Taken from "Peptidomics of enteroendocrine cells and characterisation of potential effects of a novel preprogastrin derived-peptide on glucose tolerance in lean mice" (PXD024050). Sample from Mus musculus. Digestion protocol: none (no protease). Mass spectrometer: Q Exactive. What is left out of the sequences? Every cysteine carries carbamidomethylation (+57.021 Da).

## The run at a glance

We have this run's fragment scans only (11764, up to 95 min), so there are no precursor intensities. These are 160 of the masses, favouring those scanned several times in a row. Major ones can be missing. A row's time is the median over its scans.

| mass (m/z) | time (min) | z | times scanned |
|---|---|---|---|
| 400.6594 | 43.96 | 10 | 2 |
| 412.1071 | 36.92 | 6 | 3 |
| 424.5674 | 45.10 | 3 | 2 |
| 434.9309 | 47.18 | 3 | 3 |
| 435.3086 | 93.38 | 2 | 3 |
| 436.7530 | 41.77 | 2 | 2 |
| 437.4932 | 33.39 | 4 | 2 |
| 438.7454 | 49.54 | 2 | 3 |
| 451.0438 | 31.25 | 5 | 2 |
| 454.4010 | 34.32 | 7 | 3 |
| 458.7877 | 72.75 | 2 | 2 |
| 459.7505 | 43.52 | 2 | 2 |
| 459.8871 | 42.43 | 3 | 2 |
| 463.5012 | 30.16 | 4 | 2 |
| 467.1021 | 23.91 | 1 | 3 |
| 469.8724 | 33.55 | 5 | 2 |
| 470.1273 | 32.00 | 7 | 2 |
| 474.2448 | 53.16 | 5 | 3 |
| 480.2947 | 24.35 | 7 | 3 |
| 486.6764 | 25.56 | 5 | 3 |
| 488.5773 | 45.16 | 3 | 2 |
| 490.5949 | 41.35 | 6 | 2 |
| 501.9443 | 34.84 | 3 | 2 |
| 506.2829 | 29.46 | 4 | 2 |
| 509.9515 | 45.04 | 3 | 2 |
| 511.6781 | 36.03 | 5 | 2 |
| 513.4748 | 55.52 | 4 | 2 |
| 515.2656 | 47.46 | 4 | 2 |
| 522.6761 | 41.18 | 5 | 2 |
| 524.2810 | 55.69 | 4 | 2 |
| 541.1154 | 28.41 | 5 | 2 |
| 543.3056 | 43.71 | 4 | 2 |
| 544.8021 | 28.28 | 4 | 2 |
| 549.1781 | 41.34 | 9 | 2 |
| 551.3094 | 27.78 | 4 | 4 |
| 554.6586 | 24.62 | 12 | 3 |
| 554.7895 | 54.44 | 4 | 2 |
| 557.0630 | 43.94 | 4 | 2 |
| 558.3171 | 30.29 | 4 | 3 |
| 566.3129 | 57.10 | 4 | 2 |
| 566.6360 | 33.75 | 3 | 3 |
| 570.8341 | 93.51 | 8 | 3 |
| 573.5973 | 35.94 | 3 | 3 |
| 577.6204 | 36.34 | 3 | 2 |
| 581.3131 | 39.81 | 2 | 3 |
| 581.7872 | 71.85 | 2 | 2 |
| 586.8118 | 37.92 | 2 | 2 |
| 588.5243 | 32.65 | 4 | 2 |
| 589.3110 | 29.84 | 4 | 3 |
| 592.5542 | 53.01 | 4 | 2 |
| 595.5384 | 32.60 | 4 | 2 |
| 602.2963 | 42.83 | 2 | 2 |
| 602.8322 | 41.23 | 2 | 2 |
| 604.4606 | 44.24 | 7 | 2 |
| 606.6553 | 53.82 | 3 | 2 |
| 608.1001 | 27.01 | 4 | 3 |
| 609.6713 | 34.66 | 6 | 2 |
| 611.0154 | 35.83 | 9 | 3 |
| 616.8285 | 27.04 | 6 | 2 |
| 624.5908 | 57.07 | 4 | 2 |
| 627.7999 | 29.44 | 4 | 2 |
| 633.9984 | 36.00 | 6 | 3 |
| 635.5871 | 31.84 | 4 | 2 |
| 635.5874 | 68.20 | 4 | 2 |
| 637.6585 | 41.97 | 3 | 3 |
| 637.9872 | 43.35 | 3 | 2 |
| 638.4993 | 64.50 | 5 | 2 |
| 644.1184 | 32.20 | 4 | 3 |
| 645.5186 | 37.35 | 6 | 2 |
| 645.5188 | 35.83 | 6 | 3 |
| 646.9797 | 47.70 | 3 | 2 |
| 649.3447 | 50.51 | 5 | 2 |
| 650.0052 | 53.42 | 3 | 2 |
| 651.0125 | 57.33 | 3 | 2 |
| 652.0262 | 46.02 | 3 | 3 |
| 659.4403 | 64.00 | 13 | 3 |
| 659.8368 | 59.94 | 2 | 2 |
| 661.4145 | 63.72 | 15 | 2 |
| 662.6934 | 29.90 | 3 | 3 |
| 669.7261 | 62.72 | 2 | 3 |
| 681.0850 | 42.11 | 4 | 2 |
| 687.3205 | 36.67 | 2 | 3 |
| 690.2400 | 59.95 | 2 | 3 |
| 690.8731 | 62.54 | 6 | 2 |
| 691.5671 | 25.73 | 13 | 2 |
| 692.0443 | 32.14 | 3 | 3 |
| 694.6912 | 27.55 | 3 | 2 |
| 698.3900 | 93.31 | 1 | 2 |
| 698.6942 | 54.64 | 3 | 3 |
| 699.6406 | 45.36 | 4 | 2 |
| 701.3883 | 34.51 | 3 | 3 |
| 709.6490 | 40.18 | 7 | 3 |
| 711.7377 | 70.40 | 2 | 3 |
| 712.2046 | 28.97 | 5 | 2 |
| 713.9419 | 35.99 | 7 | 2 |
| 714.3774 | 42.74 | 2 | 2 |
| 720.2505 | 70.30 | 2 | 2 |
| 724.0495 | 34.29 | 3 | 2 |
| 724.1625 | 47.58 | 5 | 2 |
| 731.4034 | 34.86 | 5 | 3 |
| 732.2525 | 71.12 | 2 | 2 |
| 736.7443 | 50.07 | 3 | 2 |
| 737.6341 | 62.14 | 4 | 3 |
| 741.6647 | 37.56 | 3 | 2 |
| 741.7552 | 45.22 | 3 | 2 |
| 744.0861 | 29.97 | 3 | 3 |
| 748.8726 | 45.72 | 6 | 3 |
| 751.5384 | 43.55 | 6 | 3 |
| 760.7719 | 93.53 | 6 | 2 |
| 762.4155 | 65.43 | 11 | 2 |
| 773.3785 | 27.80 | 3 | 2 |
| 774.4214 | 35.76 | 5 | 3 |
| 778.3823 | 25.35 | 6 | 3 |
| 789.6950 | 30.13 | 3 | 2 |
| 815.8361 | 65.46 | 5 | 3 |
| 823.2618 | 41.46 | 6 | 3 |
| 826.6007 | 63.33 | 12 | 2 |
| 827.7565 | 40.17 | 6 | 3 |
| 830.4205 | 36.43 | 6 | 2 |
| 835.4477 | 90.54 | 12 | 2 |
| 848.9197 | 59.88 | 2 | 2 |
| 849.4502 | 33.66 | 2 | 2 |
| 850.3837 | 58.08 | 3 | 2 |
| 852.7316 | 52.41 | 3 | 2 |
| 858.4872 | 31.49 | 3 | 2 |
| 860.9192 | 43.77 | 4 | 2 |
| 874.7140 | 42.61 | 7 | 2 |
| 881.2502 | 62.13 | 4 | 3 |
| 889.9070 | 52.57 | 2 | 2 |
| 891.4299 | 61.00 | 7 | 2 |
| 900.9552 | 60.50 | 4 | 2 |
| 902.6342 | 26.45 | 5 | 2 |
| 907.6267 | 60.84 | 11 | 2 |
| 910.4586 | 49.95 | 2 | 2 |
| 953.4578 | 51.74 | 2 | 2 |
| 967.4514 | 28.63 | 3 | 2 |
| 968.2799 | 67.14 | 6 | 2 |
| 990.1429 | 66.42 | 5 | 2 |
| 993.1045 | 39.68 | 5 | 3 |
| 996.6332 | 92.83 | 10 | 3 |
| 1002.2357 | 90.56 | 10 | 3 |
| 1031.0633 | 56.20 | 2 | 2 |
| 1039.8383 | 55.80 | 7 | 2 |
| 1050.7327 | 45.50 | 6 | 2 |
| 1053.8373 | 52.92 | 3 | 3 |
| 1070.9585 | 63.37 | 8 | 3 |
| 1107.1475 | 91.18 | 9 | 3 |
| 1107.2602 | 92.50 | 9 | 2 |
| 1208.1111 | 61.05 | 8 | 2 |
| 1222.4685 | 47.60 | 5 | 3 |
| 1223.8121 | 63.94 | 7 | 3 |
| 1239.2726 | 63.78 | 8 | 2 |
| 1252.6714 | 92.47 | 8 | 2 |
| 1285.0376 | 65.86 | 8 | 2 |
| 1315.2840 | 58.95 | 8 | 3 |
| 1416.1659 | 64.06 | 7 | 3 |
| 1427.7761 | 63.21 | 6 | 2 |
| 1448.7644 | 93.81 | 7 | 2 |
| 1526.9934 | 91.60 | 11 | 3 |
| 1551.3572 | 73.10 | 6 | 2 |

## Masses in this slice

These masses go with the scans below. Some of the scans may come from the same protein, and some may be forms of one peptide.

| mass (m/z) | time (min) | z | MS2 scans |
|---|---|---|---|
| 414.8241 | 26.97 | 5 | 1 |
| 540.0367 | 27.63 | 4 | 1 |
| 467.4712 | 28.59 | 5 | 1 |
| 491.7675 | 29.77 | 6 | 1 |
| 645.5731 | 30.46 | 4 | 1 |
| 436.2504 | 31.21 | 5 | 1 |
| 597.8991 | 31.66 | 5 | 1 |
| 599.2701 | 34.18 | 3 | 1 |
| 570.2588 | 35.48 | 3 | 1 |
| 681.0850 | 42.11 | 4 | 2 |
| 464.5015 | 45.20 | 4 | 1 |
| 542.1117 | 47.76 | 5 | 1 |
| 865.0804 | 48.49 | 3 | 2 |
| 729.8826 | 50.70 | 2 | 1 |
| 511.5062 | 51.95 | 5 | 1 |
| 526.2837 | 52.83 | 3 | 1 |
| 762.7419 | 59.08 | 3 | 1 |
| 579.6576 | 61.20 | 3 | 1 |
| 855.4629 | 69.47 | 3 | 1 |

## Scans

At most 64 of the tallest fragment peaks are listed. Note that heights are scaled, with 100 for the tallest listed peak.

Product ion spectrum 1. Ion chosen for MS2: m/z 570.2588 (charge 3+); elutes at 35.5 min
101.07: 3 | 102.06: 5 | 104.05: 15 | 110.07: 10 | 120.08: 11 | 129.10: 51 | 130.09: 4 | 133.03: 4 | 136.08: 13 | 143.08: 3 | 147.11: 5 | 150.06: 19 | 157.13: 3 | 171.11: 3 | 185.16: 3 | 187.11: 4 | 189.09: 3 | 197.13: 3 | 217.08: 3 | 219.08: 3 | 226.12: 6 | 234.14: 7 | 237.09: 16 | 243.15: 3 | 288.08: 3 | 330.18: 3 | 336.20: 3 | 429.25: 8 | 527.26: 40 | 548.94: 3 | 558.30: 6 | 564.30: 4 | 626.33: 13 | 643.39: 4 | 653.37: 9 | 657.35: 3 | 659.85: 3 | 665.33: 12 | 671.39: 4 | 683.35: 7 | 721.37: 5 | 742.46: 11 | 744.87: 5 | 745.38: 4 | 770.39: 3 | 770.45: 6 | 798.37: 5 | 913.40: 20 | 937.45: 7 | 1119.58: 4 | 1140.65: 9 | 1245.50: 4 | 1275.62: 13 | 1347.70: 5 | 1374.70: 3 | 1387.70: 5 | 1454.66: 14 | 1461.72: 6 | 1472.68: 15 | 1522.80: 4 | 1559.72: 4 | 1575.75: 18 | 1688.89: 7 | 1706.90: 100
Peptide call: RAPSDVGDDMSNKVSM (confident)
Source protein: Syndecan-4 (Sdc4, O35988)
Peak annotations:
- 104.05: Imm-M
- 150.06: y1
- 219.08: y2-H2O
- 237.09: y2
- 288.08: int. GDD
- 330.18: int. SNK
- 429.25: int. SNKV
- 527.26: b5
- 626.33: b6
- 665.33: y6
- 683.35: b7
- 798.37: b8
- 913.40: b9
- 1245.50: b12
- 1454.66: b14-H2O
- 1472.68: b14
- 1559.72: b15

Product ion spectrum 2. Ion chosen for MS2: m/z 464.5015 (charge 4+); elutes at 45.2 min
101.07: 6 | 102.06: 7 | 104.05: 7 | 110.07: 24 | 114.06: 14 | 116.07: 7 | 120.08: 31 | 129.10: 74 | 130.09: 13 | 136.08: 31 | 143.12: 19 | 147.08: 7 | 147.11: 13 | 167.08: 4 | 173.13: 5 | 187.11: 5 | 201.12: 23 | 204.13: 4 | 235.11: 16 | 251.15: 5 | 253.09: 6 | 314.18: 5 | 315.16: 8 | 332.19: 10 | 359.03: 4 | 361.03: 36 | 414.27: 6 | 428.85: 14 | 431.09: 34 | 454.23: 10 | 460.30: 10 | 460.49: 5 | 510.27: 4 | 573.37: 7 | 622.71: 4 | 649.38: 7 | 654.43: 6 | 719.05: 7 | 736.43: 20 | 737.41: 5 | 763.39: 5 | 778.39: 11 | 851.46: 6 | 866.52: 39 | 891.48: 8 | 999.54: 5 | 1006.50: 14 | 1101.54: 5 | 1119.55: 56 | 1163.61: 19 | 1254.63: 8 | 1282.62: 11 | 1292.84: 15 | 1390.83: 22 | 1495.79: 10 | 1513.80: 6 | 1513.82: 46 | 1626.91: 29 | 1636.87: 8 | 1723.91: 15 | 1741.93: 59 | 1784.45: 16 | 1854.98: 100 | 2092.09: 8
Peptide call: [Acetyl]-ADLHRQLQDYLKQGK (confident)
Source protein: Vesicle transport protein SFT2C (Sft2d3, Q9CSV6)
Peak annotations:
- 101.07: Imm-Q
- 110.07: Imm-H
- 114.06: b1
- 129.10: y1-H2O
- 130.09: y1-NH3
- 136.08: Imm-Y
- 147.11: y1
- 187.11: y2-NH3
- 204.13: y2
- 314.18: y3-H2O
- 315.16: y3-NH3
- 332.19: y3
- 460.30: y4
- 573.37: y5
- 736.43: y6
- 763.39: b6
- 851.46: y7
- 1101.54: b9-H2O
- 1119.55: b9
- 1282.62: b10
- 1495.79: y12-H2O
- 1513.82: y12
- 1626.91: y13
- 1723.91: y14-H2O
- 1741.93: y14
- 1854.98: precursor

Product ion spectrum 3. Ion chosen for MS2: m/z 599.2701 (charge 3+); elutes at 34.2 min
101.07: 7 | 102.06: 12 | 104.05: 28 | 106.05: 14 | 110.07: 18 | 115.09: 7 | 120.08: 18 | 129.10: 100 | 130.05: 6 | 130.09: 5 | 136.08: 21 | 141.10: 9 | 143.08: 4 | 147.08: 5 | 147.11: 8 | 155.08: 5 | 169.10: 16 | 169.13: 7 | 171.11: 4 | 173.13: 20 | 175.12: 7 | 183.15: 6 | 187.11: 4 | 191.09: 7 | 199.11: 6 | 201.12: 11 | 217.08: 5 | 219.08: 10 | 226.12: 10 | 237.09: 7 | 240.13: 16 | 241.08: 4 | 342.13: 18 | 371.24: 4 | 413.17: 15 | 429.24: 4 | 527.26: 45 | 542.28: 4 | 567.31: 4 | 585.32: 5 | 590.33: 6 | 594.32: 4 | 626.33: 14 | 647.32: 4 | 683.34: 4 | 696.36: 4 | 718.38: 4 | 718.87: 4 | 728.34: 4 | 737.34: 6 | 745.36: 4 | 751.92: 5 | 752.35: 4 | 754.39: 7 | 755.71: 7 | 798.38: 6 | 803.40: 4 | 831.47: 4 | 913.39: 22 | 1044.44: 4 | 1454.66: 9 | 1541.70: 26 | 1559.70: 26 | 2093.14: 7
Against scan 1, this peptide measures about 87.03 Da heavier. The peaks in common include scan 1's b5, b6, b7, b8, b9 and b15. Shifted by that mass: scan 1's y1 to 237.09 (y2 here), y6 to 752.35 (y7 here).
Peptide call: RAPSDVGDDMSNKVSMS (confident)
Source protein: Syndecan-4 (Sdc4, O35988)
Peak annotations:
- 104.05: Imm-M
- 106.05: y1
- 219.08: y2-H2O
- 237.09: y2
- 429.24: int. SNKV
- 527.26: b5
- 626.33: b6
- 647.32: y6-H2O
- 683.34: b7
- 728.34: b14-NH3²⁺
- 752.35: y7
- 798.38: b8
- 913.39: b9
- 1044.44: b10
- 1454.66: b14-H2O
- 1541.70: b15-H2O
- 1559.70: b15

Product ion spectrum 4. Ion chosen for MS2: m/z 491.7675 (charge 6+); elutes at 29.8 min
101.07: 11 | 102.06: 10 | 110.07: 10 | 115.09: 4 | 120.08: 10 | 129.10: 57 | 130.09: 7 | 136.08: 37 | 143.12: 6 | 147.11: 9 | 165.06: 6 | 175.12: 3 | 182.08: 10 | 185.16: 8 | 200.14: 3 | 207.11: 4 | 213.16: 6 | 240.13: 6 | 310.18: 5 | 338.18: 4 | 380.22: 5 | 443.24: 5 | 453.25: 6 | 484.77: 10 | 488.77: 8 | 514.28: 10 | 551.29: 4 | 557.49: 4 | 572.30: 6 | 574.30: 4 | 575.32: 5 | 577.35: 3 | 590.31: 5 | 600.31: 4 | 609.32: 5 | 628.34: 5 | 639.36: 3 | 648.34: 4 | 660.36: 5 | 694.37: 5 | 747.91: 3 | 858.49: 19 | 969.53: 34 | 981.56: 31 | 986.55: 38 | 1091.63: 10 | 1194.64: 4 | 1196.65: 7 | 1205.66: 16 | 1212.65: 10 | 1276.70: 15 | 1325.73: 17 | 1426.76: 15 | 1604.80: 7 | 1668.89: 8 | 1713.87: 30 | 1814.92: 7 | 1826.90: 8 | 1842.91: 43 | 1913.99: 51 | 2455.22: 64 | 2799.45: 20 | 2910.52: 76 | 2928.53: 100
Peptide call: QKYNVRSMPIRKDDEVQVVRGHYK (probable)
Source protein: Large ribosomal subunit protein uL24 (Rpl26, P61255)
Peak annotations:
- 101.07: a1
- 102.06: Imm-E
- 110.07: Imm-H
- 120.08: b2-H2O²⁺
- 129.10: y1-H2O
- 130.09: y1-NH3
- 136.08: Imm-Y
- 147.11: y1
- 240.13: b2-NH3
- 310.18: y2
- 380.22: y6²⁺
- 488.77: precursor-H2O⁶⁺
- 660.36: y5
- 858.49: y7
- 969.53: y8-NH3
- 986.55: y8
- 1196.65: y10-H2O
- 1212.65: b20-H2O²⁺
- 1713.87: b14-H2O
- 1842.91: b15-H2O
- 2799.45: b23

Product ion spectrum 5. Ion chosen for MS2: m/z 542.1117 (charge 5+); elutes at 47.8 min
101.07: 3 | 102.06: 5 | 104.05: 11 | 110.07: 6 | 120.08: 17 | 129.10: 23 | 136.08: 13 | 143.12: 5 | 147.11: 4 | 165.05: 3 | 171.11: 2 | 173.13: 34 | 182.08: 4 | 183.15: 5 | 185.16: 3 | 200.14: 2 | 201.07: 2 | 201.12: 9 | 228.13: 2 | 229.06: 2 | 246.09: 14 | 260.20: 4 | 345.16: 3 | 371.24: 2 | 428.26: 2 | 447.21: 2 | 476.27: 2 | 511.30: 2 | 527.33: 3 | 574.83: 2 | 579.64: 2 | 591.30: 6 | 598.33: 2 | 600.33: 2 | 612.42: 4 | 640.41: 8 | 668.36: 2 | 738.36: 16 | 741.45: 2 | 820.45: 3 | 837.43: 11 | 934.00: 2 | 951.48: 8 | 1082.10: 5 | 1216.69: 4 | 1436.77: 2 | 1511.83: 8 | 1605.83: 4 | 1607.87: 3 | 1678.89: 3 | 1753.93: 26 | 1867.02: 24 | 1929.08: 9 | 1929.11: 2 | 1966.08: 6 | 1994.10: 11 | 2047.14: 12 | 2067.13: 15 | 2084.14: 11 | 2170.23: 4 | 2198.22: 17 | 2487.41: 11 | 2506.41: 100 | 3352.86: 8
Peptide call: SIARVLTVINQTQKENLRKFYKG (probable)
Source protein: Large ribosomal subunit protein uL29 (Rpl35, Q6ZWV7)
Peak annotations:
- 101.07: Imm-Q
- 102.06: Imm-E
- 120.08: Imm-F
- 136.08: Imm-Y
- 173.13: a2
- 200.14: int. IN-CO
- 201.12: b2
- 228.13: int. IN
- 428.26: b4
- 527.33: b5
- 612.42: a6
- 640.41: b6
- 820.45: y13²⁺
- 934.00: y15²⁺
- 1082.10: y18-NH3²⁺
- 1511.83: y12
- 1753.93: y14
- 1867.02: y15
- 1966.08: y16
- 2067.13: y17
- 2506.41: y21

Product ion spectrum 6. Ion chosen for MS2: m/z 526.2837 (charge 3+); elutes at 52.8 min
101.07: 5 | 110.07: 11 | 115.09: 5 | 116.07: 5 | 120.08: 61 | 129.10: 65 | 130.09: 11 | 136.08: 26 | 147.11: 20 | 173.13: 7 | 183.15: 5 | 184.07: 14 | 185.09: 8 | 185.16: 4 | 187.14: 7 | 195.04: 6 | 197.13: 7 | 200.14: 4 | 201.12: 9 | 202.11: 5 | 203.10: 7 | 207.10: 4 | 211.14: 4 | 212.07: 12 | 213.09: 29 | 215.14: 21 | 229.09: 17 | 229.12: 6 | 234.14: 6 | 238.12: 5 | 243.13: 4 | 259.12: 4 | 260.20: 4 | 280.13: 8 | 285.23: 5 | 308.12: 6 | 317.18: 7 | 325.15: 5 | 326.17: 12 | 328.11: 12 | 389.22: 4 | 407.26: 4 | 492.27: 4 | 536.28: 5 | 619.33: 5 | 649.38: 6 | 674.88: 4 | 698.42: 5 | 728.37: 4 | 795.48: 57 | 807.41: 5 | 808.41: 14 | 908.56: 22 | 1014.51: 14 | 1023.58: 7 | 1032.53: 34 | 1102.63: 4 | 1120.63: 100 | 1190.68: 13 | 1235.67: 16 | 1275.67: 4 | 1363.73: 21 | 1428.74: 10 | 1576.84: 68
Peptide call: NNLDPDLPYKFLK (confident)
Source protein: Dehydrogenase/reductase SDR family member 7 (Dhrs7, Q9CXR1)
Peak annotations:
- 120.08: Imm-F
- 129.10: y1-H2O
- 130.09: y1-NH3
- 136.08: Imm-Y
- 147.11: y1
- 183.15: int. LP-CO
- 185.09: int. DP-CO
- 201.12: int. LD-CO
- 211.14: int. LP
- 212.07: b2-NH3
- 213.09: int. DP
- 229.09: b2
- 229.12: int. LD
- 260.20: y2
- 325.15: b3-NH3
- 326.17: int. LDP
- 328.11: int. DPD
- 389.22: int. PYK
- 407.26: y3
- 536.28: int. PYKF
- 674.88: y11²⁺
- 698.42: y5
- 795.48: y6
- 908.56: y7
- 1023.58: y8
- 1102.63: y9-H2O
- 1120.63: y9
- 1235.67: y10
- 1576.84: precursor

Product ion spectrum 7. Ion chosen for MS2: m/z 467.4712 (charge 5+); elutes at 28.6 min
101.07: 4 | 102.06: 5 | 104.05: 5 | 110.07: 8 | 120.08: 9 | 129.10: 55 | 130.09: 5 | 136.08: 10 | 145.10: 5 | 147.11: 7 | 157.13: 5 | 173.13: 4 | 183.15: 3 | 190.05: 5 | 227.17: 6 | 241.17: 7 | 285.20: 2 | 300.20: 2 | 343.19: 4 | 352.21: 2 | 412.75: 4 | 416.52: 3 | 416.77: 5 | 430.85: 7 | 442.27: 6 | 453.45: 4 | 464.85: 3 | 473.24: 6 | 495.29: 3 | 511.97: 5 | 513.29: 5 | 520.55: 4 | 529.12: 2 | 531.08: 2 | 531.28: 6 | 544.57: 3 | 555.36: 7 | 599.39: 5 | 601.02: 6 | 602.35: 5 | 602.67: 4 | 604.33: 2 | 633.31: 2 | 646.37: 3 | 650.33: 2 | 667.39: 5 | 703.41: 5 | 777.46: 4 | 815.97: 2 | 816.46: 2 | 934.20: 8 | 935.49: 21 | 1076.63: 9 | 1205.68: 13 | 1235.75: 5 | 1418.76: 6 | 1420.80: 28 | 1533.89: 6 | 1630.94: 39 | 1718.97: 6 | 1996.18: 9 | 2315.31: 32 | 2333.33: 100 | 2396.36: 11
Peptide call: RKIMSSPLSKELRQKYNVR (probable)
Source protein: Large ribosomal subunit protein uL24 (Rpl26, P61255)
Peak annotations:
- 101.07: Imm-Q
- 102.06: Imm-E
- 104.05: Imm-M
- 136.08: Imm-Y
- 285.20: b2
- 343.19: b6-H2O²⁺
- 511.97: y12³⁺
- 602.35: y15³⁺
- 667.39: y10²⁺
- 815.97: y13²⁺
- 1076.63: y8
- 1205.68: y9
- 1420.80: y11
- 1533.89: y12
- 1630.94: y13
- 2333.33: precursor

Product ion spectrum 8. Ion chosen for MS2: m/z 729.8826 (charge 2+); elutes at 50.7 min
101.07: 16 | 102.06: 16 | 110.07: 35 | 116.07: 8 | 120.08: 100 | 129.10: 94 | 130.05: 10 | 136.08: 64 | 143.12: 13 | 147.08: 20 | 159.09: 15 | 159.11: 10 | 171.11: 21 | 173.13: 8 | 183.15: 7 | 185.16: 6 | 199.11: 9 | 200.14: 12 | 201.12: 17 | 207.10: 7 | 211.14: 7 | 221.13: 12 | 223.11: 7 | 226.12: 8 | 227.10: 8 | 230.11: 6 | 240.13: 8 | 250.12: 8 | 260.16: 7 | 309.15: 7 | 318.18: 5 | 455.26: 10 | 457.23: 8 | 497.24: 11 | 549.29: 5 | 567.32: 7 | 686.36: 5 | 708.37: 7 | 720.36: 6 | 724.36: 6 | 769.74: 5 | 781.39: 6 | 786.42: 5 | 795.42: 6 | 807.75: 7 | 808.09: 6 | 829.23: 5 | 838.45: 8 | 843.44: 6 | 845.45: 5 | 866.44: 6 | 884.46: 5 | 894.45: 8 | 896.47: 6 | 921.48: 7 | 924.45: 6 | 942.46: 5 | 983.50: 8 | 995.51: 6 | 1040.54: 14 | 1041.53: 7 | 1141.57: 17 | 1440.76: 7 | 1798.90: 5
Peptide call: VAFTGSTEVGHLIQ (confident)
Source protein: Aldehyde dehydrogenase, mitochondrial (Aldh2, P47738) (or a close relative)
Peak annotations:
- 101.07: Imm-Q
- 102.06: Imm-E
- 110.07: Imm-H
- 120.08: Imm-F
- 130.05: y1-NH3
- 143.12: a2
- 147.08: y1
- 171.11: b2
- 260.16: y2
- 318.18: b3
- 567.32: y5
- 896.47: y8
- 1040.54: y10
- 1141.57: y11

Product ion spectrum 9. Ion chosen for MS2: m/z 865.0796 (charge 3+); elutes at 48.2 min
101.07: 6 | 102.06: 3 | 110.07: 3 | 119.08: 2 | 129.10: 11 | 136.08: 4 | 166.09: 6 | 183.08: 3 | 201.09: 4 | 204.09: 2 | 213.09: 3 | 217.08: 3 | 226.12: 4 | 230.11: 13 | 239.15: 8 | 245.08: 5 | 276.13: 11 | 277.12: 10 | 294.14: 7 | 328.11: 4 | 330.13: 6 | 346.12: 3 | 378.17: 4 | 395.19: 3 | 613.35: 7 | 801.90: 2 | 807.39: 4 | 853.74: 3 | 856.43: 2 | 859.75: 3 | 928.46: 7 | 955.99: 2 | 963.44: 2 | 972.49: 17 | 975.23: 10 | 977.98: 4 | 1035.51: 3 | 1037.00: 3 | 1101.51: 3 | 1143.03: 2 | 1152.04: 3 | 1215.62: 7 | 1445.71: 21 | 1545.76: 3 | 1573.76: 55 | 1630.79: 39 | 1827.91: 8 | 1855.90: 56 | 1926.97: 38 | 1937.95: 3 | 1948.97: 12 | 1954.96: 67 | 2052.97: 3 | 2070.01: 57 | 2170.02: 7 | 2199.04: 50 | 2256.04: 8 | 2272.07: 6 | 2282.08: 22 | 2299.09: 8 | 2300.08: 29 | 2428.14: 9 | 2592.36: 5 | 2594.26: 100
Peptide call: SRVVGNPFDSRTEQGPQVDETQF (confident)
Source protein: Aldehyde dehydrogenase, mitochondrial (Aldh2, P47738)
Peak annotations:
- 101.07: Imm-Q
- 102.06: Imm-E
- 166.09: y1
- 217.08: int. DE-CO
- 226.12: int. PQ
- 230.11: int. TQ
- 245.08: int. DE
- 276.13: y2-H2O
- 277.12: y2-NH3
- 294.14: y2
- 328.11: int. DET-H2O
- 346.12: int. DET
- 378.17: y3-NH3
- 395.19: y3
- 613.35: b6
- 807.39: b15-NH3²⁺
- 928.46: b17²⁺
- 963.44: y8
- 972.49: b9
- 977.98: b18²⁺
- 1035.51: b19²⁺
- 1215.62: b11
- 1445.71: b13
- 1573.76: b14
- 1630.79: b15
- 1827.91: a17
- 1855.90: b17
- 1926.97: a18
- 1937.95: b18-NH3
- 1954.96: b18
- 2052.97: b19-NH3
- 2070.01: b19
- 2199.04: b20
- 2282.08: b21-H2O
- 2300.08: b21
- 2428.14: b22

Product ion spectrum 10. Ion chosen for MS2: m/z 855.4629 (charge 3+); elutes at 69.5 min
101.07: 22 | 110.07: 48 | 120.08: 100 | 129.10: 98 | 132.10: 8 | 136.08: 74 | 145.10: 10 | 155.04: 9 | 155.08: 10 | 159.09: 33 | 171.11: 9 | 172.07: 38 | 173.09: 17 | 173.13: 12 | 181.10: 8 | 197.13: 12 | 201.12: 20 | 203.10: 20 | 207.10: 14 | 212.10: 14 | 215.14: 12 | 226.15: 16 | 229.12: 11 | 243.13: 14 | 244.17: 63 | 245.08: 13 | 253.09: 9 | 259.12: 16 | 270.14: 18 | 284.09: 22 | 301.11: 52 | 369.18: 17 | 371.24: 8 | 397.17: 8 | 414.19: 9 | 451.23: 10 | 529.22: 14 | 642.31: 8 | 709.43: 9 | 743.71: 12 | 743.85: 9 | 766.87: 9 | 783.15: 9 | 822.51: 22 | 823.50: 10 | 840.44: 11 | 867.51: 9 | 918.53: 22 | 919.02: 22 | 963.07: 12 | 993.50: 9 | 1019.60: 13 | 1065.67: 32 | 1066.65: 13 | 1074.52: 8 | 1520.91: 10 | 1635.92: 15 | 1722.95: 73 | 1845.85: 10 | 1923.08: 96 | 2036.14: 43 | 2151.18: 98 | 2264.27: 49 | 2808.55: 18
Peptide call: GNELDLSLSDLNEVPVKELAALPK (probable)
Source protein: Leucine-rich repeat-containing protein 59 (Lrrc59, Q922Q8)
Peak annotations:
- 129.10: y1-H2O
- 155.04: b2-NH3
- 172.07: b2
- 173.13: int. LS-CO
- 197.13: int. VP
- 201.12: int. LS
- 215.14: int. EL-CO
- 226.15: y2-H2O
- 229.12: int. LD
- 243.13: int. EL
- 244.17: y2
- 284.09: b3-NH3
- 301.11: b3
- 397.17: b4-NH3
- 414.19: b4
- 529.22: b5
- 642.31: b6
- 918.53: y17²⁺
- 1065.67: y10
- 1520.91: y14
- 1635.92: y15
- 1722.95: y16
- 1923.08: y18
- 2036.14: y19
- 2151.18: y20
- 2264.27: y21

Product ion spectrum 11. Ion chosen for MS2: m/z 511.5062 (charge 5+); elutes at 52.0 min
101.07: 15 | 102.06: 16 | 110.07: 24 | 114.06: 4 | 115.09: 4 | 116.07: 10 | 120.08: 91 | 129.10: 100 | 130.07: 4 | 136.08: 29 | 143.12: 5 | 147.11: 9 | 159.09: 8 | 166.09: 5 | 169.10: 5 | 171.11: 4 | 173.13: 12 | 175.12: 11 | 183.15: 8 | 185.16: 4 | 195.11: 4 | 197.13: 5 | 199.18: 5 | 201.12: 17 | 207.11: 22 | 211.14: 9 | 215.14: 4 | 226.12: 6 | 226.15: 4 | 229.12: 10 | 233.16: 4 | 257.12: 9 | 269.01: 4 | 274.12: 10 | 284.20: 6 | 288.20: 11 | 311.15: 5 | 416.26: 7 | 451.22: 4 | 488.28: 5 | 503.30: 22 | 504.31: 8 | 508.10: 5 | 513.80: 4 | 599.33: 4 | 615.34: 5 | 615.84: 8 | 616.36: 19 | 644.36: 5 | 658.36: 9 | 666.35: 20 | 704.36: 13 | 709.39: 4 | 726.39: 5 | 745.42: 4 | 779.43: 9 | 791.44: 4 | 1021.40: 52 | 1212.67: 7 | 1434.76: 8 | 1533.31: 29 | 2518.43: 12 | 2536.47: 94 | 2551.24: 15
Peptide call: KKKEELLKQLDDLKVELSQLR (probable)
Source protein: Large ribosomal subunit protein uL29 (Rpl35, Q6ZWV7)
Peak annotations:
- 101.07: Imm-Q
- 102.06: Imm-E
- 129.10: b2²⁺
- 175.12: y1
- 288.20: y2
- 416.26: y3
- 503.30: y4
- 508.10: precursor-NH3⁵⁺
- 658.36: y11²⁺
- 745.42: y6

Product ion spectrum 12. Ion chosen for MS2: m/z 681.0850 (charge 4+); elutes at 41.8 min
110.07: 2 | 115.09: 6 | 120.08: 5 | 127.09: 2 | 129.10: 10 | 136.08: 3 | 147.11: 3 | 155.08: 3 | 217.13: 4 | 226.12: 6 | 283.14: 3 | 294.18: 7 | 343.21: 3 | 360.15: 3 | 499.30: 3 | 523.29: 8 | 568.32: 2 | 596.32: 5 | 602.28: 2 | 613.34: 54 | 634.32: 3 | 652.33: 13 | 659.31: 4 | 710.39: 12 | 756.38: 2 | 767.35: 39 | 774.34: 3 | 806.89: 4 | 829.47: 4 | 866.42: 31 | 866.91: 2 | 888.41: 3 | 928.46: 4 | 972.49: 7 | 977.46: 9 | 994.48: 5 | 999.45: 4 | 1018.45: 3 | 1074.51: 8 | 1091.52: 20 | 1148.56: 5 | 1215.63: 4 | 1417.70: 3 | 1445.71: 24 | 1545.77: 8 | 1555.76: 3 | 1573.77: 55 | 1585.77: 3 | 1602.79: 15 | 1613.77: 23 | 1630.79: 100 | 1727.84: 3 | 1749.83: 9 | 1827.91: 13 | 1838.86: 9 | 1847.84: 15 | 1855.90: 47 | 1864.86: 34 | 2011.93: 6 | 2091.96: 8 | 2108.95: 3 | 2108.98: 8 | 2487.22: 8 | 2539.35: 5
Against scan 9, the neutral mass is about 128.09 Da heavier. Shared peaks include scan 9's b6, b9, b11, b13, b14, b15, b17 and b17²⁺. Moved by the same mass: scan 9's y1 to 294.18 (y2 here), y3 to 523.29 (y4 here).
Peptide call: SRVVGNPFDSRTEQGPQVDETQFK (confident)
Source protein: Aldehyde dehydrogenase, mitochondrial (Aldh2, P47738)
Peak annotations:
- 120.08: Imm-F
- 127.09: int. GP-CO
- 129.10: y1-H2O
- 147.11: y1
- 155.08: int. GP
- 226.12: int. PQ
- 283.14: int. QGP
- 294.18: y2
- 343.21: b3
- 360.15: int. PFD
- 499.30: b5
- 523.29: y4
- 596.32: b6-NH3
- 613.34: b6
- 634.32: y5-H2O
- 652.33: y5
- 710.39: b7
- 767.35: y6
- 806.89: b15-H2O²⁺
- 866.42: y7
- 866.91: y15-NH3²⁺
- 928.46: b17²⁺
- 972.49: b9
- 977.46: y8-NH3
- 994.48: y8
- 1074.51: y9-NH3
- 1148.56: y10
- 1215.63: b11
- 1445.71: b13
- 1545.77: a14
- 1555.76: b14-H2O
- 1573.77: b14
- 1602.79: a15
- 1613.77: b15-NH3
- 1630.79: b15
- 1727.84: b16
- 1749.83: y15
- 1827.91: a17
- 1838.86: b17-NH3
- 1847.84: y16-NH3
- 1855.90: b17
- 1864.86: y16
- 2011.93: y17
- 2091.96: y18-NH3
- 2108.98: y18

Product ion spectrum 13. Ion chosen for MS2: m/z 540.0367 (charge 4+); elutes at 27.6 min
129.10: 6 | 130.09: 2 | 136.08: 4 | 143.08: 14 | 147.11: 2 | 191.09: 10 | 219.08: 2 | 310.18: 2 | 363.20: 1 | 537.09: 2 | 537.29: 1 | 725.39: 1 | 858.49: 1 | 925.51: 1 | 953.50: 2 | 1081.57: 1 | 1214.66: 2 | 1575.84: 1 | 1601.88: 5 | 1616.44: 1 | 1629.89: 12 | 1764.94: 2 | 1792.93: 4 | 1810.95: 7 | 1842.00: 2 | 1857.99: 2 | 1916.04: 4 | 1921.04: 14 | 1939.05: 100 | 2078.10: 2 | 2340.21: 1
Relative to scan 4, the neutral mass is about 788.44 Da lighter. Recurring here: that scan's y1, y2 and y7.
Peptide call: SMPIRKDDEVQVVRGHYK (probable)
Source protein: Large ribosomal subunit protein uL24 (Rpl26, P61255)
Peak annotations:
- 129.10: y1-H2O
- 130.09: y1-NH3
- 136.08: Imm-Y
- 147.11: y1
- 191.09: a2
- 219.08: b2
- 310.18: y2
- 725.39: int. PIRKDD
- 858.49: y7
- 1214.66: y10
- 1842.00: y15
- 1921.04: y16-H2O
- 1939.05: y16

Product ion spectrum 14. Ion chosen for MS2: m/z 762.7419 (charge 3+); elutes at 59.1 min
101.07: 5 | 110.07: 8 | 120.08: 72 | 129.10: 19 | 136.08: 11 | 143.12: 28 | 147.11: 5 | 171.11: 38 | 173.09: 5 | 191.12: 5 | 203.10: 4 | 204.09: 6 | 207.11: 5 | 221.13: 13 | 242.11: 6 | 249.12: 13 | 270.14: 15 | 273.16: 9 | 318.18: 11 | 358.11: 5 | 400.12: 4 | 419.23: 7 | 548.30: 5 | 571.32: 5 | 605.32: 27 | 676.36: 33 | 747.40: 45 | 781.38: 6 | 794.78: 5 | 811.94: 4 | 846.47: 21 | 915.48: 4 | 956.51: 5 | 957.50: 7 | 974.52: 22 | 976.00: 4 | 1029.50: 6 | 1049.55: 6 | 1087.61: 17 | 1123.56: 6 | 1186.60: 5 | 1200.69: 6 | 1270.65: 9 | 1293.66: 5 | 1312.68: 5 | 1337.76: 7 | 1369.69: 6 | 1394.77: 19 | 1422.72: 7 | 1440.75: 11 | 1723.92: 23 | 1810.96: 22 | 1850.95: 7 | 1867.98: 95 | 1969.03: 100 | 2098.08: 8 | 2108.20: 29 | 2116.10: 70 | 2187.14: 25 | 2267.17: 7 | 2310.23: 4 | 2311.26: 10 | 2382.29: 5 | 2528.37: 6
Relative to scan 8, the neutral mass is about 827.45 Da heavier. Recurring here: scan 8's b2 and b3. Moved by the same mass: scan 8's y1 to 974.52 (y10 here), y2 to 1087.61 (y11 here), y5 to 1394.77 (y14 here), y8 to 1723.92 (y17 here), y10 to 1867.98 (y19 here).
Peptide call: VAFTGSTEVGHLIQVAAGSSNLK (confident)
Source protein: Aldehyde dehydrogenase, mitochondrial (Aldh2, P47738)
Peak annotations:
- 101.07: Imm-Q
- 110.07: Imm-H
- 120.08: Imm-F
- 129.10: y1-H2O
- 143.12: a2
- 147.11: y1
- 171.11: b2
- 221.13: int. FT-CO
- 249.12: int. FT
- 318.18: b3
- 419.23: b4
- 548.30: y5
- 605.32: y6
- 676.36: y7
- 747.40: y8
- 811.94: y16²⁺
- 846.47: y9
- 956.51: y10-H2O
- 957.50: y10-NH3
- 974.52: y10
- 1049.55: y21-H2O²⁺
- 1087.61: y11
- 1200.69: y12
- 1312.68: b13
- 1337.76: y13
- 1394.77: y14
- 1422.72: b14-H2O
- 1440.75: b14
- 1723.92: y17
- 1810.96: y18
- 1850.95: y19-NH3
- 1867.98: y19
- 1969.03: y20
- 2098.08: y21-H2O
- 2116.10: y21
- 2187.14: y22

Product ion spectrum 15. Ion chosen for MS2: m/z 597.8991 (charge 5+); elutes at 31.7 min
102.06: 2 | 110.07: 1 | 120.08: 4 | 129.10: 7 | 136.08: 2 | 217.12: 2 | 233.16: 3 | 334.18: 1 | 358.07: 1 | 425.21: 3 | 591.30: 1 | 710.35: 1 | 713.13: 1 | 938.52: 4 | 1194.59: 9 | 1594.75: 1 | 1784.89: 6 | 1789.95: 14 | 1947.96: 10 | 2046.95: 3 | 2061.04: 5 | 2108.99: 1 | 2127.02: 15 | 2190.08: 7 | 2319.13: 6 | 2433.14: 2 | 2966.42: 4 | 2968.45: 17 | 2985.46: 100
Peptide call: GVKRPREDHGRGYFEYIEENKYSR (probable)
Source protein: Heterogeneous nuclear ribonucleoprotein U (Hnrnpu, Q8VEK3)
Peak annotations:
- 102.06: Imm-E
- 110.07: Imm-H
- 120.08: Imm-F
- 129.10: a2
- 136.08: Imm-Y
- 334.18: y5²⁺
- 425.21: y3
- 938.52: b8
- 1784.89: b15
- 1947.96: b16
- 2061.04: b17
- 2190.08: b18
- 2319.13: b19
- 2985.46: precursor

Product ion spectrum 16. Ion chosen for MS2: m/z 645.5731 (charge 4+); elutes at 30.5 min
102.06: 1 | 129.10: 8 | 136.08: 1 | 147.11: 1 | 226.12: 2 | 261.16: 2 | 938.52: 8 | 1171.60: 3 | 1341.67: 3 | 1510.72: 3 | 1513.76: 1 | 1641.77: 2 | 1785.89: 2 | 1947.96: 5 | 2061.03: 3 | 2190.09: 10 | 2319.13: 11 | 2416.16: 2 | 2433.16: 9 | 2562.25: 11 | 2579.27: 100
Against scan 15, the neutral mass is about 406.20 Da lighter. Recurring here: scan 15's b8, b16, b17, b18 and b19.
Peptide call: GVKRPREDHGRGYFEYIEENK (probable)
Source protein: Heterogeneous nuclear ribonucleoprotein U (Hnrnpu, Q8VEK3)
Peak annotations:
- 102.06: Imm-E
- 129.10: a2
- 136.08: Imm-Y
- 147.11: y1
- 261.16: y2
- 938.52: b8
- 1641.77: y13
- 1947.96: b16
- 2061.03: b17
- 2190.09: b18
- 2319.13: b19
- 2416.16: b20-NH3
- 2433.16: b20
- 2579.27: precursor

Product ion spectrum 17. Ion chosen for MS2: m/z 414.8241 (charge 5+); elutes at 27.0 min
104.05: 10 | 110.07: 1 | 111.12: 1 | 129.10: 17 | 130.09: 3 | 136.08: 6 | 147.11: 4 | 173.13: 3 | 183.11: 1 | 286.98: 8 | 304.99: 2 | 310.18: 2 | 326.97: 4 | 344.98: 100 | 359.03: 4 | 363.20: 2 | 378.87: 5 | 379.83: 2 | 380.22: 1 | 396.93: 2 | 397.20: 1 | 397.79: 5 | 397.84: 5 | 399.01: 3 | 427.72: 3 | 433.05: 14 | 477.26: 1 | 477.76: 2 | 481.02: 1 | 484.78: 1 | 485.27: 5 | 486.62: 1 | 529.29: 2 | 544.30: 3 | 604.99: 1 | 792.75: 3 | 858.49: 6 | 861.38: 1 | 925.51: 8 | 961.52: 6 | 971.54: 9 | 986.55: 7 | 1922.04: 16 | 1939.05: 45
Compared with scan 13, this peptide measures about 87.03 Da lighter. The peaks in common include scan 13's y1, y2, y7 and y16.
Peptide call: MPIRKDDEVQVVRGHYK (probable)
Source protein: Large ribosomal subunit protein uL24 (Rpl26, P61255)
Peak annotations:
- 104.05: Imm-M
- 110.07: Imm-H
- 129.10: y1-H2O
- 130.09: y1-NH3
- 136.08: Imm-Y
- 147.11: y1
- 310.18: y2
- 380.22: y6²⁺
- 858.49: y7
- 986.55: y8
- 1939.05: y16

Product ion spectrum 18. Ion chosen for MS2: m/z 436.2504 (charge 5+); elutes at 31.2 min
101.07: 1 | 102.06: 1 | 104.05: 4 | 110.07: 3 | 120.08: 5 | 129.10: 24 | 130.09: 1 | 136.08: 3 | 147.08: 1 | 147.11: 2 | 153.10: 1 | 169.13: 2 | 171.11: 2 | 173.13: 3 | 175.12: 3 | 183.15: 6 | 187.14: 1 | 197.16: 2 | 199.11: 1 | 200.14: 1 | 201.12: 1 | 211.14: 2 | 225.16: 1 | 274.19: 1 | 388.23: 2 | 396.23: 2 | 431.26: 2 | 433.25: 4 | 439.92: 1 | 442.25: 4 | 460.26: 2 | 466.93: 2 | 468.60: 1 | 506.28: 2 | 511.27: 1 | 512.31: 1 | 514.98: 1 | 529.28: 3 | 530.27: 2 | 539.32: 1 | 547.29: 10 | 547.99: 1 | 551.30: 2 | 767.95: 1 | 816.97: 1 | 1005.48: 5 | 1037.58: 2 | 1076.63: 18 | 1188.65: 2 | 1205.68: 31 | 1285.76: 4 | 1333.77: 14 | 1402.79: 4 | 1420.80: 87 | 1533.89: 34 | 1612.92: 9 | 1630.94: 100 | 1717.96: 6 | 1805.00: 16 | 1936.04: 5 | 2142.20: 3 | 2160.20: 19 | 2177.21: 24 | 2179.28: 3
Compared with scan 7, this peptide measures about 156.10 Da lighter. Recurring here: scan 7's y8, y9, y11, y12 and y13.
Peptide call: KIMSSPLSKELRQKYNVR (confident)
Source protein: Large ribosomal subunit protein uL24 (Rpl26, P61255)
Peak annotations:
- 101.07: Imm-Q
- 102.06: Imm-E
- 104.05: Imm-M
- 136.08: Imm-Y
- 173.13: int. LS-CO
- 175.12: y1
- 183.15: int. PL-CO
- 201.12: int. LS
- 211.14: int. PL
- 225.16: b2-NH3
- 274.19: y2
- 388.23: y3
- 442.25: b4-H2O
- 460.26: b4
- 529.28: b5-H2O
- 547.29: b5
- 551.30: y4
- 1076.63: y8
- 1188.65: y9-NH3
- 1205.68: y9
- 1333.77: y10
- 1402.79: y11-H2O
- 1420.80: y11
- 1533.89: y12
- 1612.92: y13-H2O
- 1630.94: y13
- 1717.96: y14
- 1805.00: y15
- 1936.04: y16
- 2177.21: precursor

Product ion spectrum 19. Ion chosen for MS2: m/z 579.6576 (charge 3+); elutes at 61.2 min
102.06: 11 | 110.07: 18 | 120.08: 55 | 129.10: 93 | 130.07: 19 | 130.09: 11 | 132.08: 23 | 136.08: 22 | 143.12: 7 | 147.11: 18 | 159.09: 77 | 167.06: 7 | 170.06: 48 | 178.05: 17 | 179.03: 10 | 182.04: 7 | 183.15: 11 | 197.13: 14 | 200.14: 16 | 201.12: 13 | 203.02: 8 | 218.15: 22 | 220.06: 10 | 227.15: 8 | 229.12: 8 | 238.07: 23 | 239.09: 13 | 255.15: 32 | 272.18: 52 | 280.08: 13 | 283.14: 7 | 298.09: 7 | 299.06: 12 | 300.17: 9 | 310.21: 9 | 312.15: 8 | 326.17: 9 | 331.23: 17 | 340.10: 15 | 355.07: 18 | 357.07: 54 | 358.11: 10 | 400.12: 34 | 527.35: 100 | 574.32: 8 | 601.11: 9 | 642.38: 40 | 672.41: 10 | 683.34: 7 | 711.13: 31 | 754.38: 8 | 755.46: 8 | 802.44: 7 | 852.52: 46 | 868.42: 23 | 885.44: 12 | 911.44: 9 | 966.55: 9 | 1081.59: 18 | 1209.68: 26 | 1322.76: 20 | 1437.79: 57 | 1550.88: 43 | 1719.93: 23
Peptide call: WLDLKDNPLDPVLAK (confident)
Source protein: Leucine-rich repeat-containing protein 59 (Lrrc59, Q922Q8)
Peak annotations:
- 129.10: y1-H2O
- 130.09: y1-NH3
- 147.11: y1
- 159.09: Imm-W
- 197.13: int. PV
- 201.12: y2-NH3
- 218.15: y2
- 229.12: int. LD
- 272.18: a2
- 300.17: b2
- 310.21: int. PVL
- 312.15: int. DPV
- 326.17: int. PLD
- 331.23: y3
- 527.35: y5
- 642.38: y6
- 754.38: b6-NH3
- 755.46: y7
- 852.52: y8
- 868.42: b7-NH3
- 885.44: b7
- 966.55: y9
- 1081.59: y10
- 1209.68: y11
- 1322.76: y12
- 1437.79: y13
- 1550.88: y14

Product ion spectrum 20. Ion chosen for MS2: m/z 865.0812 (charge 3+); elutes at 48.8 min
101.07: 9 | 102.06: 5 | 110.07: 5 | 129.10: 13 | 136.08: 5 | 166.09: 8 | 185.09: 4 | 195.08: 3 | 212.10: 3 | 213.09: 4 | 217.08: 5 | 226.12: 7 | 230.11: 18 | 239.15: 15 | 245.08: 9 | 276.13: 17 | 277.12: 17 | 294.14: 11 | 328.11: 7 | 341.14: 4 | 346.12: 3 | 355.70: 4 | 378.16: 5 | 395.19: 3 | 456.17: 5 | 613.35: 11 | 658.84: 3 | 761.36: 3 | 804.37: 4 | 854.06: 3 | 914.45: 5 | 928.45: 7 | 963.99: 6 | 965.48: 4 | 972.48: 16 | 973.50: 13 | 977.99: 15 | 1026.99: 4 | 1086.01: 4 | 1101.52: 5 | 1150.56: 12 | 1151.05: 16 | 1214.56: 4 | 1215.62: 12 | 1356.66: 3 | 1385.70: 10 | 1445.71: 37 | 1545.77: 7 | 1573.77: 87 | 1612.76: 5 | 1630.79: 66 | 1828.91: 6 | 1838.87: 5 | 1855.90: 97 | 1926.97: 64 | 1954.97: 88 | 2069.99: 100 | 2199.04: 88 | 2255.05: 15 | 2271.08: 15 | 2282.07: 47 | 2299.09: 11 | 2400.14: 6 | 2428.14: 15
The same precursor as scan 9. The peaks in common include scan 9's b18, b18²⁺, b19, b20, b22, y1, y2 and y3.
Peptide call: SRVVGNPFDSRTEQGPQVDETQF (confident)
Source protein: Aldehyde dehydrogenase, mitochondrial (Aldh2, P47738)
Peak annotations:
- 101.07: Imm-Q
- 102.06: Imm-E
- 166.09: y1
- 212.10: int. NP
- 217.08: int. DE-CO
- 226.12: int. PQ
- 230.11: int. TQ
- 245.08: int. DE
- 276.13: y2-H2O
- 277.12: y2-NH3
- 294.14: y2
- 328.11: int. DET-H2O
- 346.12: int. DET
- 355.70: b7²⁺
- 378.16: y3-NH3
- 395.19: y3
- 613.35: b6
- 658.84: b12²⁺
- 928.45: b17²⁺
- 972.48: b9
- 977.99: b18²⁺
- 1026.99: b19-NH3²⁺
- 1214.56: b22²⁺
- 1215.62: b11
- 1445.71: b13
- 1545.77: a14
- 1573.77: b14
- 1630.79: b15
- 1838.87: b17-NH3
- 1855.90: b17
- 1926.97: a18
- 1954.97: b18
- 2069.99: b19
- 2199.04: b20
- 2282.07: b21-H2O
- 2400.14: a22
- 2428.14: b22

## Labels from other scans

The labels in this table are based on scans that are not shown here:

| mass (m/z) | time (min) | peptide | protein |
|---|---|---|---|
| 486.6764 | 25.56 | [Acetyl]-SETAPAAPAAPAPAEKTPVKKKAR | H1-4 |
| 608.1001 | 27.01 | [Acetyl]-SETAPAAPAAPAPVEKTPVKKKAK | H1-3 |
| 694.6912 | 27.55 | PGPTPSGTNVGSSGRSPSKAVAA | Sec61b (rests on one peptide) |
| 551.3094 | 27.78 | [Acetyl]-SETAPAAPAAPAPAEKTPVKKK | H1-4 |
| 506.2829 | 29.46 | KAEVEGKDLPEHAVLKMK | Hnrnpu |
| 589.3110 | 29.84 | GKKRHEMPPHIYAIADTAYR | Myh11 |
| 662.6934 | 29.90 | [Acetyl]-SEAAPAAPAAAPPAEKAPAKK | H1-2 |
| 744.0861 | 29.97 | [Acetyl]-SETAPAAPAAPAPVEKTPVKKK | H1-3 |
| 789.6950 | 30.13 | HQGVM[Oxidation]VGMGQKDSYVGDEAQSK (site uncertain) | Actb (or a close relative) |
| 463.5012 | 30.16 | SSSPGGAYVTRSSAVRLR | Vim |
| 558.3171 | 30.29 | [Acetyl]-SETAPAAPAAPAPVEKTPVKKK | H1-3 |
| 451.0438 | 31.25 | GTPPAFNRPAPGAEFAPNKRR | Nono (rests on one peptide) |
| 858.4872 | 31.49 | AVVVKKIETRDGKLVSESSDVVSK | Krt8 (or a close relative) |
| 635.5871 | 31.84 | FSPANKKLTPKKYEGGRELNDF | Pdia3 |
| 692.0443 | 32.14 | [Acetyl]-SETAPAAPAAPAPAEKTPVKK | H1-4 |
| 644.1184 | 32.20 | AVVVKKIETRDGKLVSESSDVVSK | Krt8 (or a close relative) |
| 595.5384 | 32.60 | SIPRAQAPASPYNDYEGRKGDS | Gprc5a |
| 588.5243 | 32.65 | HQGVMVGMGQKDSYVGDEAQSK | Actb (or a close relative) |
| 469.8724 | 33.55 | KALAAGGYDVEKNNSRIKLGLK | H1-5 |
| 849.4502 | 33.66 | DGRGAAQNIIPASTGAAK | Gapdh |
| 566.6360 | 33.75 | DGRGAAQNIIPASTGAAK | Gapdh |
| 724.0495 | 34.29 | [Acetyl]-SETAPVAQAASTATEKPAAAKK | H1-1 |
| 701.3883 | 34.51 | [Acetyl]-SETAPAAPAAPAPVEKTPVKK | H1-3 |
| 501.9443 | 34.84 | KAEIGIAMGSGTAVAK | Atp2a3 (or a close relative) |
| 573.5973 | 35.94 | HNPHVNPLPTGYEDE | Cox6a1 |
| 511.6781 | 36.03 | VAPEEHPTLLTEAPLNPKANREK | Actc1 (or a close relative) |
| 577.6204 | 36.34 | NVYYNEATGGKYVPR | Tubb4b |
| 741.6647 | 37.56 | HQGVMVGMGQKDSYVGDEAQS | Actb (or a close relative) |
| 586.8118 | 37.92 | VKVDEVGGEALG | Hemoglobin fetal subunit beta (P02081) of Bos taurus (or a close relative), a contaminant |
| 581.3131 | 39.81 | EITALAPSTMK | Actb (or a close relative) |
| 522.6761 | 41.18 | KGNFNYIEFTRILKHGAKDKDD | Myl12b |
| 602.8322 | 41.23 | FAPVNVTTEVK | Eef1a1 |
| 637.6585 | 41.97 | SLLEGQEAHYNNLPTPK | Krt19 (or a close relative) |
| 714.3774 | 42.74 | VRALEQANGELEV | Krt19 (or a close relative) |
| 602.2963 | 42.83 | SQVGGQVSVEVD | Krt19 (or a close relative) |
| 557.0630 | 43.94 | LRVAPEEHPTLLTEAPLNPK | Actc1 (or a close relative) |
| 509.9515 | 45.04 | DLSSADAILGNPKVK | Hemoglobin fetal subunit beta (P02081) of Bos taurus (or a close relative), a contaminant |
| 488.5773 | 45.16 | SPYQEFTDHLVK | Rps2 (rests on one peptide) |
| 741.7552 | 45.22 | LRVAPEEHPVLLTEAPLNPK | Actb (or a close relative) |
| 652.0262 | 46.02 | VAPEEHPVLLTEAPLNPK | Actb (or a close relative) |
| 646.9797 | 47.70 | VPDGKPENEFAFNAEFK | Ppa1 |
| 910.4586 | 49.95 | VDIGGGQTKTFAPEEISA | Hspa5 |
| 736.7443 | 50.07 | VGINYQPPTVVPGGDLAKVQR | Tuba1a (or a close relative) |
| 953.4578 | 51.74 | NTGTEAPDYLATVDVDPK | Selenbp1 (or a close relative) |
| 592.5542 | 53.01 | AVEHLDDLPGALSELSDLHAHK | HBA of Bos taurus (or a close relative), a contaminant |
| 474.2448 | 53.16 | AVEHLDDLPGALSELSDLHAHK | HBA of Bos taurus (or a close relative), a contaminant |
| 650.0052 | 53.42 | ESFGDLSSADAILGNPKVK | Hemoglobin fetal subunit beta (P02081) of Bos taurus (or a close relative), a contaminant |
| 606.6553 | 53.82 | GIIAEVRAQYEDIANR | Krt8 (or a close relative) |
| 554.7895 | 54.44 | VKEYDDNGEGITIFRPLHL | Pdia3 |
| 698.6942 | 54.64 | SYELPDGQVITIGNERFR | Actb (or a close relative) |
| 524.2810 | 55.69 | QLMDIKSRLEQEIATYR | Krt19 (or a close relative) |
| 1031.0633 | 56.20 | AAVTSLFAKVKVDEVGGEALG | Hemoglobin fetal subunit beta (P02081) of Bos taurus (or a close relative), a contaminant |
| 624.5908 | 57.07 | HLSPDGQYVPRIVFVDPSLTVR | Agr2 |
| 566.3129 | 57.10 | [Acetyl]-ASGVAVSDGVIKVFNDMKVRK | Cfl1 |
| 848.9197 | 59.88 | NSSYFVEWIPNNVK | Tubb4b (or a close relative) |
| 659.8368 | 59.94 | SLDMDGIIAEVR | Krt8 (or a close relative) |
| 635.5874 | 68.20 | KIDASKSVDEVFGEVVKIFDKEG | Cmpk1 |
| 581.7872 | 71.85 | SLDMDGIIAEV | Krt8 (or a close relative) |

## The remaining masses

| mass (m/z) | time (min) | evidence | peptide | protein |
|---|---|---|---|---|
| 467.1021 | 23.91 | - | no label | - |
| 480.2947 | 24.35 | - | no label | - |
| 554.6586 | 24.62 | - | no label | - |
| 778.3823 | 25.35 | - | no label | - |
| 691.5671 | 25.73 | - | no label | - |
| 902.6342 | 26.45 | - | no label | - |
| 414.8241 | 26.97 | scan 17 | MPIRKDDEVQVVRGHYK | Rpl26 |
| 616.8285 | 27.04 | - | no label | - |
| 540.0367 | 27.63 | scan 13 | SMPIRKDDEVQVVRGHYK | Rpl26 |
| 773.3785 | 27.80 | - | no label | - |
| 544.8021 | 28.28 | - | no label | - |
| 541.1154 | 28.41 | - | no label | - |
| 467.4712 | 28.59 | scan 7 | RKIMSSPLSKELRQKYNVR | Rpl26 |
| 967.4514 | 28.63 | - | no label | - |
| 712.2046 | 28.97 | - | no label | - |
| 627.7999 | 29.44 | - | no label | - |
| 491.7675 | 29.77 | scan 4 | QKYNVRSMPIRKDDEVQVVRGHYK | Rpl26 |
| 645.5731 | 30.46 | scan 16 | GVKRPREDHGRGYFEYIEENK | Hnrnpu |
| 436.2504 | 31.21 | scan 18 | KIMSSPLSKELRQKYNVR | Rpl26 |
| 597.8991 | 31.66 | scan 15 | GVKRPREDHGRGYFEYIEENKYSR | Hnrnpu |
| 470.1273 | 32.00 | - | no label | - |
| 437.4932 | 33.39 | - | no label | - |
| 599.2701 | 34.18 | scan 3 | RAPSDVGDDMSNKVSMS | Sdc4 |
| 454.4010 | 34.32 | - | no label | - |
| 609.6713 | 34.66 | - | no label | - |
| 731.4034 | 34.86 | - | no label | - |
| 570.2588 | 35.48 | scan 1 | RAPSDVGDDMSNKVSM | Sdc4 |
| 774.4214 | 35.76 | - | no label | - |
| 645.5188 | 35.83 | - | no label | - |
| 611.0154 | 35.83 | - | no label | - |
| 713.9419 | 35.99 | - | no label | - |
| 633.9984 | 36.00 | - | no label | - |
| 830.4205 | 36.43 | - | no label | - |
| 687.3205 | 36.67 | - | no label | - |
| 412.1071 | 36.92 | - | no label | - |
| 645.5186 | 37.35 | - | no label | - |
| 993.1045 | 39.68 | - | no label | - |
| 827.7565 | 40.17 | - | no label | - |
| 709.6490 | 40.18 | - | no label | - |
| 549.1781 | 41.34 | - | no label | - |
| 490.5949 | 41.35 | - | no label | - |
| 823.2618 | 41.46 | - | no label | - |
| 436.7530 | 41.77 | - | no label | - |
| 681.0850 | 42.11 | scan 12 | SRVVGNPFDSRTEQGPQVDETQFK | Aldh2 |
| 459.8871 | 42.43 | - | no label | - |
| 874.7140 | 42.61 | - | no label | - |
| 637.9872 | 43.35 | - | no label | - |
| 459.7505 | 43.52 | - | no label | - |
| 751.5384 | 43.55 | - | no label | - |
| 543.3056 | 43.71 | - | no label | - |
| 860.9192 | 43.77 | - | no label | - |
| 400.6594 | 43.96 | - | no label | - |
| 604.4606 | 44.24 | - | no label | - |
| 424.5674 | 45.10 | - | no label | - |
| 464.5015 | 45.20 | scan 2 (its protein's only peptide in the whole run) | [Acetyl]-ADLHRQLQDYLKQGK | Sft2d3 (rests on one peptide) |
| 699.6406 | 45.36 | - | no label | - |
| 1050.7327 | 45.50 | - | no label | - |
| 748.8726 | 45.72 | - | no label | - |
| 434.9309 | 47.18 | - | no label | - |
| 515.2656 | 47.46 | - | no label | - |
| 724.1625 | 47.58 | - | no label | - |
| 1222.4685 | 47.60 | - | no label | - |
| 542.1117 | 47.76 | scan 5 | SIARVLTVINQTQKENLRKFYKG | Rpl35 |
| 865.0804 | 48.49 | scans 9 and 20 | SRVVGNPFDSRTEQGPQVDETQF | Aldh2 |
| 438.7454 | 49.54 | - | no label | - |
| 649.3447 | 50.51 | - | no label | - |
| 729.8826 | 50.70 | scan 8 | VAFTGSTEVGHLIQ | Aldh2 (or a close relative) |
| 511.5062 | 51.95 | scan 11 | KKKEELLKQLDDLKVELSQLR | Rpl35 |
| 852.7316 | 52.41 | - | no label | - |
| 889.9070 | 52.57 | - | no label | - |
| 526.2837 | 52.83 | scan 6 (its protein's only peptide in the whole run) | NNLDPDLPYKFLK | Dhrs7 (rests on one peptide) |
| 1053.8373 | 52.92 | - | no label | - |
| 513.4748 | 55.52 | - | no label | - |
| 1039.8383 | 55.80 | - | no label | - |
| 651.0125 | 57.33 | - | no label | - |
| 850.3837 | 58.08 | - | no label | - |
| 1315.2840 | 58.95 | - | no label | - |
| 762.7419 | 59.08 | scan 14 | VAFTGSTEVGHLIQVAAGSSNLK | Aldh2 |
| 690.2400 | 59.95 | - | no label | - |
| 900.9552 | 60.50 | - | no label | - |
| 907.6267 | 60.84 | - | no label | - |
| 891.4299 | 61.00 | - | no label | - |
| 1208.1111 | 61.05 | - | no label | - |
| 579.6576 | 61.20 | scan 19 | WLDLKDNPLDPVLAK | Lrrc59 |
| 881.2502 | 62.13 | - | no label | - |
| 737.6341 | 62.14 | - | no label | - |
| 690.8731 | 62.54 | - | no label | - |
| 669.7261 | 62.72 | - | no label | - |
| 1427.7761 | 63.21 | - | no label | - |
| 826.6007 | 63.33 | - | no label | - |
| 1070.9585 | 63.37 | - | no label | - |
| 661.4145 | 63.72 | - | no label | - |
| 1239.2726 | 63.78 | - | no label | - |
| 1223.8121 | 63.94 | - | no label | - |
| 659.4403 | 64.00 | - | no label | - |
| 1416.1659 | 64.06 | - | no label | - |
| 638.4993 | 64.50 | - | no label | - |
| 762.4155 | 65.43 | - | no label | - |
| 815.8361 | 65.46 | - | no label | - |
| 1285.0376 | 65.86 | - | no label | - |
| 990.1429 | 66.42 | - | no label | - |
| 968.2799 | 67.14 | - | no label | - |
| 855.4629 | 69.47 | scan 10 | GNELDLSLSDLNEVPVKELAALPK | Lrrc59 |
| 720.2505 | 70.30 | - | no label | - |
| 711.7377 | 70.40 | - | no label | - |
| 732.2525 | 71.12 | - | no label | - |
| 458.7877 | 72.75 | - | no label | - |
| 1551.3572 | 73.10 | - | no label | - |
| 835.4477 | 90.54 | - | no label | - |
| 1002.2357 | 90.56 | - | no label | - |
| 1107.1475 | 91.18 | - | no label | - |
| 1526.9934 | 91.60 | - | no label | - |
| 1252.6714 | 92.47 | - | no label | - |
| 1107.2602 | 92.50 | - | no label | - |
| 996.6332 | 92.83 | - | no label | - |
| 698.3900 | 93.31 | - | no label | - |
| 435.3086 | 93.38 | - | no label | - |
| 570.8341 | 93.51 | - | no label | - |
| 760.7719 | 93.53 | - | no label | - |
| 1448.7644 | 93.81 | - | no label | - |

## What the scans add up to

- Scans 1 and 3: 2 peptides of Syndecan-4 (Sdc4, O35988). These scans cover residues 116-132 of its 198 residues.
- Scans 4, 7, 13, 17 and 18: 5 peptides of Large ribosomal subunit protein uL24 (Rpl26, P61255). These scans cover residues 27-63 of its 145 residues.
- Scans 5 and 11: 2 peptides of Large ribosomal subunit protein uL29 (Rpl35, Q6ZWV7). These scans cover residues 12-32 and 53-75 of its 123 residues.
- Scans 8, 9, 12, 14 and 20: 4 peptides of Aldehyde dehydrogenase, mitochondrial (Aldh2, P47738). These scans cover residues 260-282 and 347-370 of its 519 residues. 1 of the peptides could also come from a close relative.
- Scans 10 and 19: 2 peptides of Leucine-rich repeat-containing protein 59 (Lrrc59, Q922Q8). These scans cover residues 17-40 and 112-126 of its 307 residues.
- Scans 15 and 16: 2 peptides of Heterogeneous nuclear ribonucleoprotein U (Hnrnpu, Q8VEK3). These scans cover residues 221-244 of its 800 residues.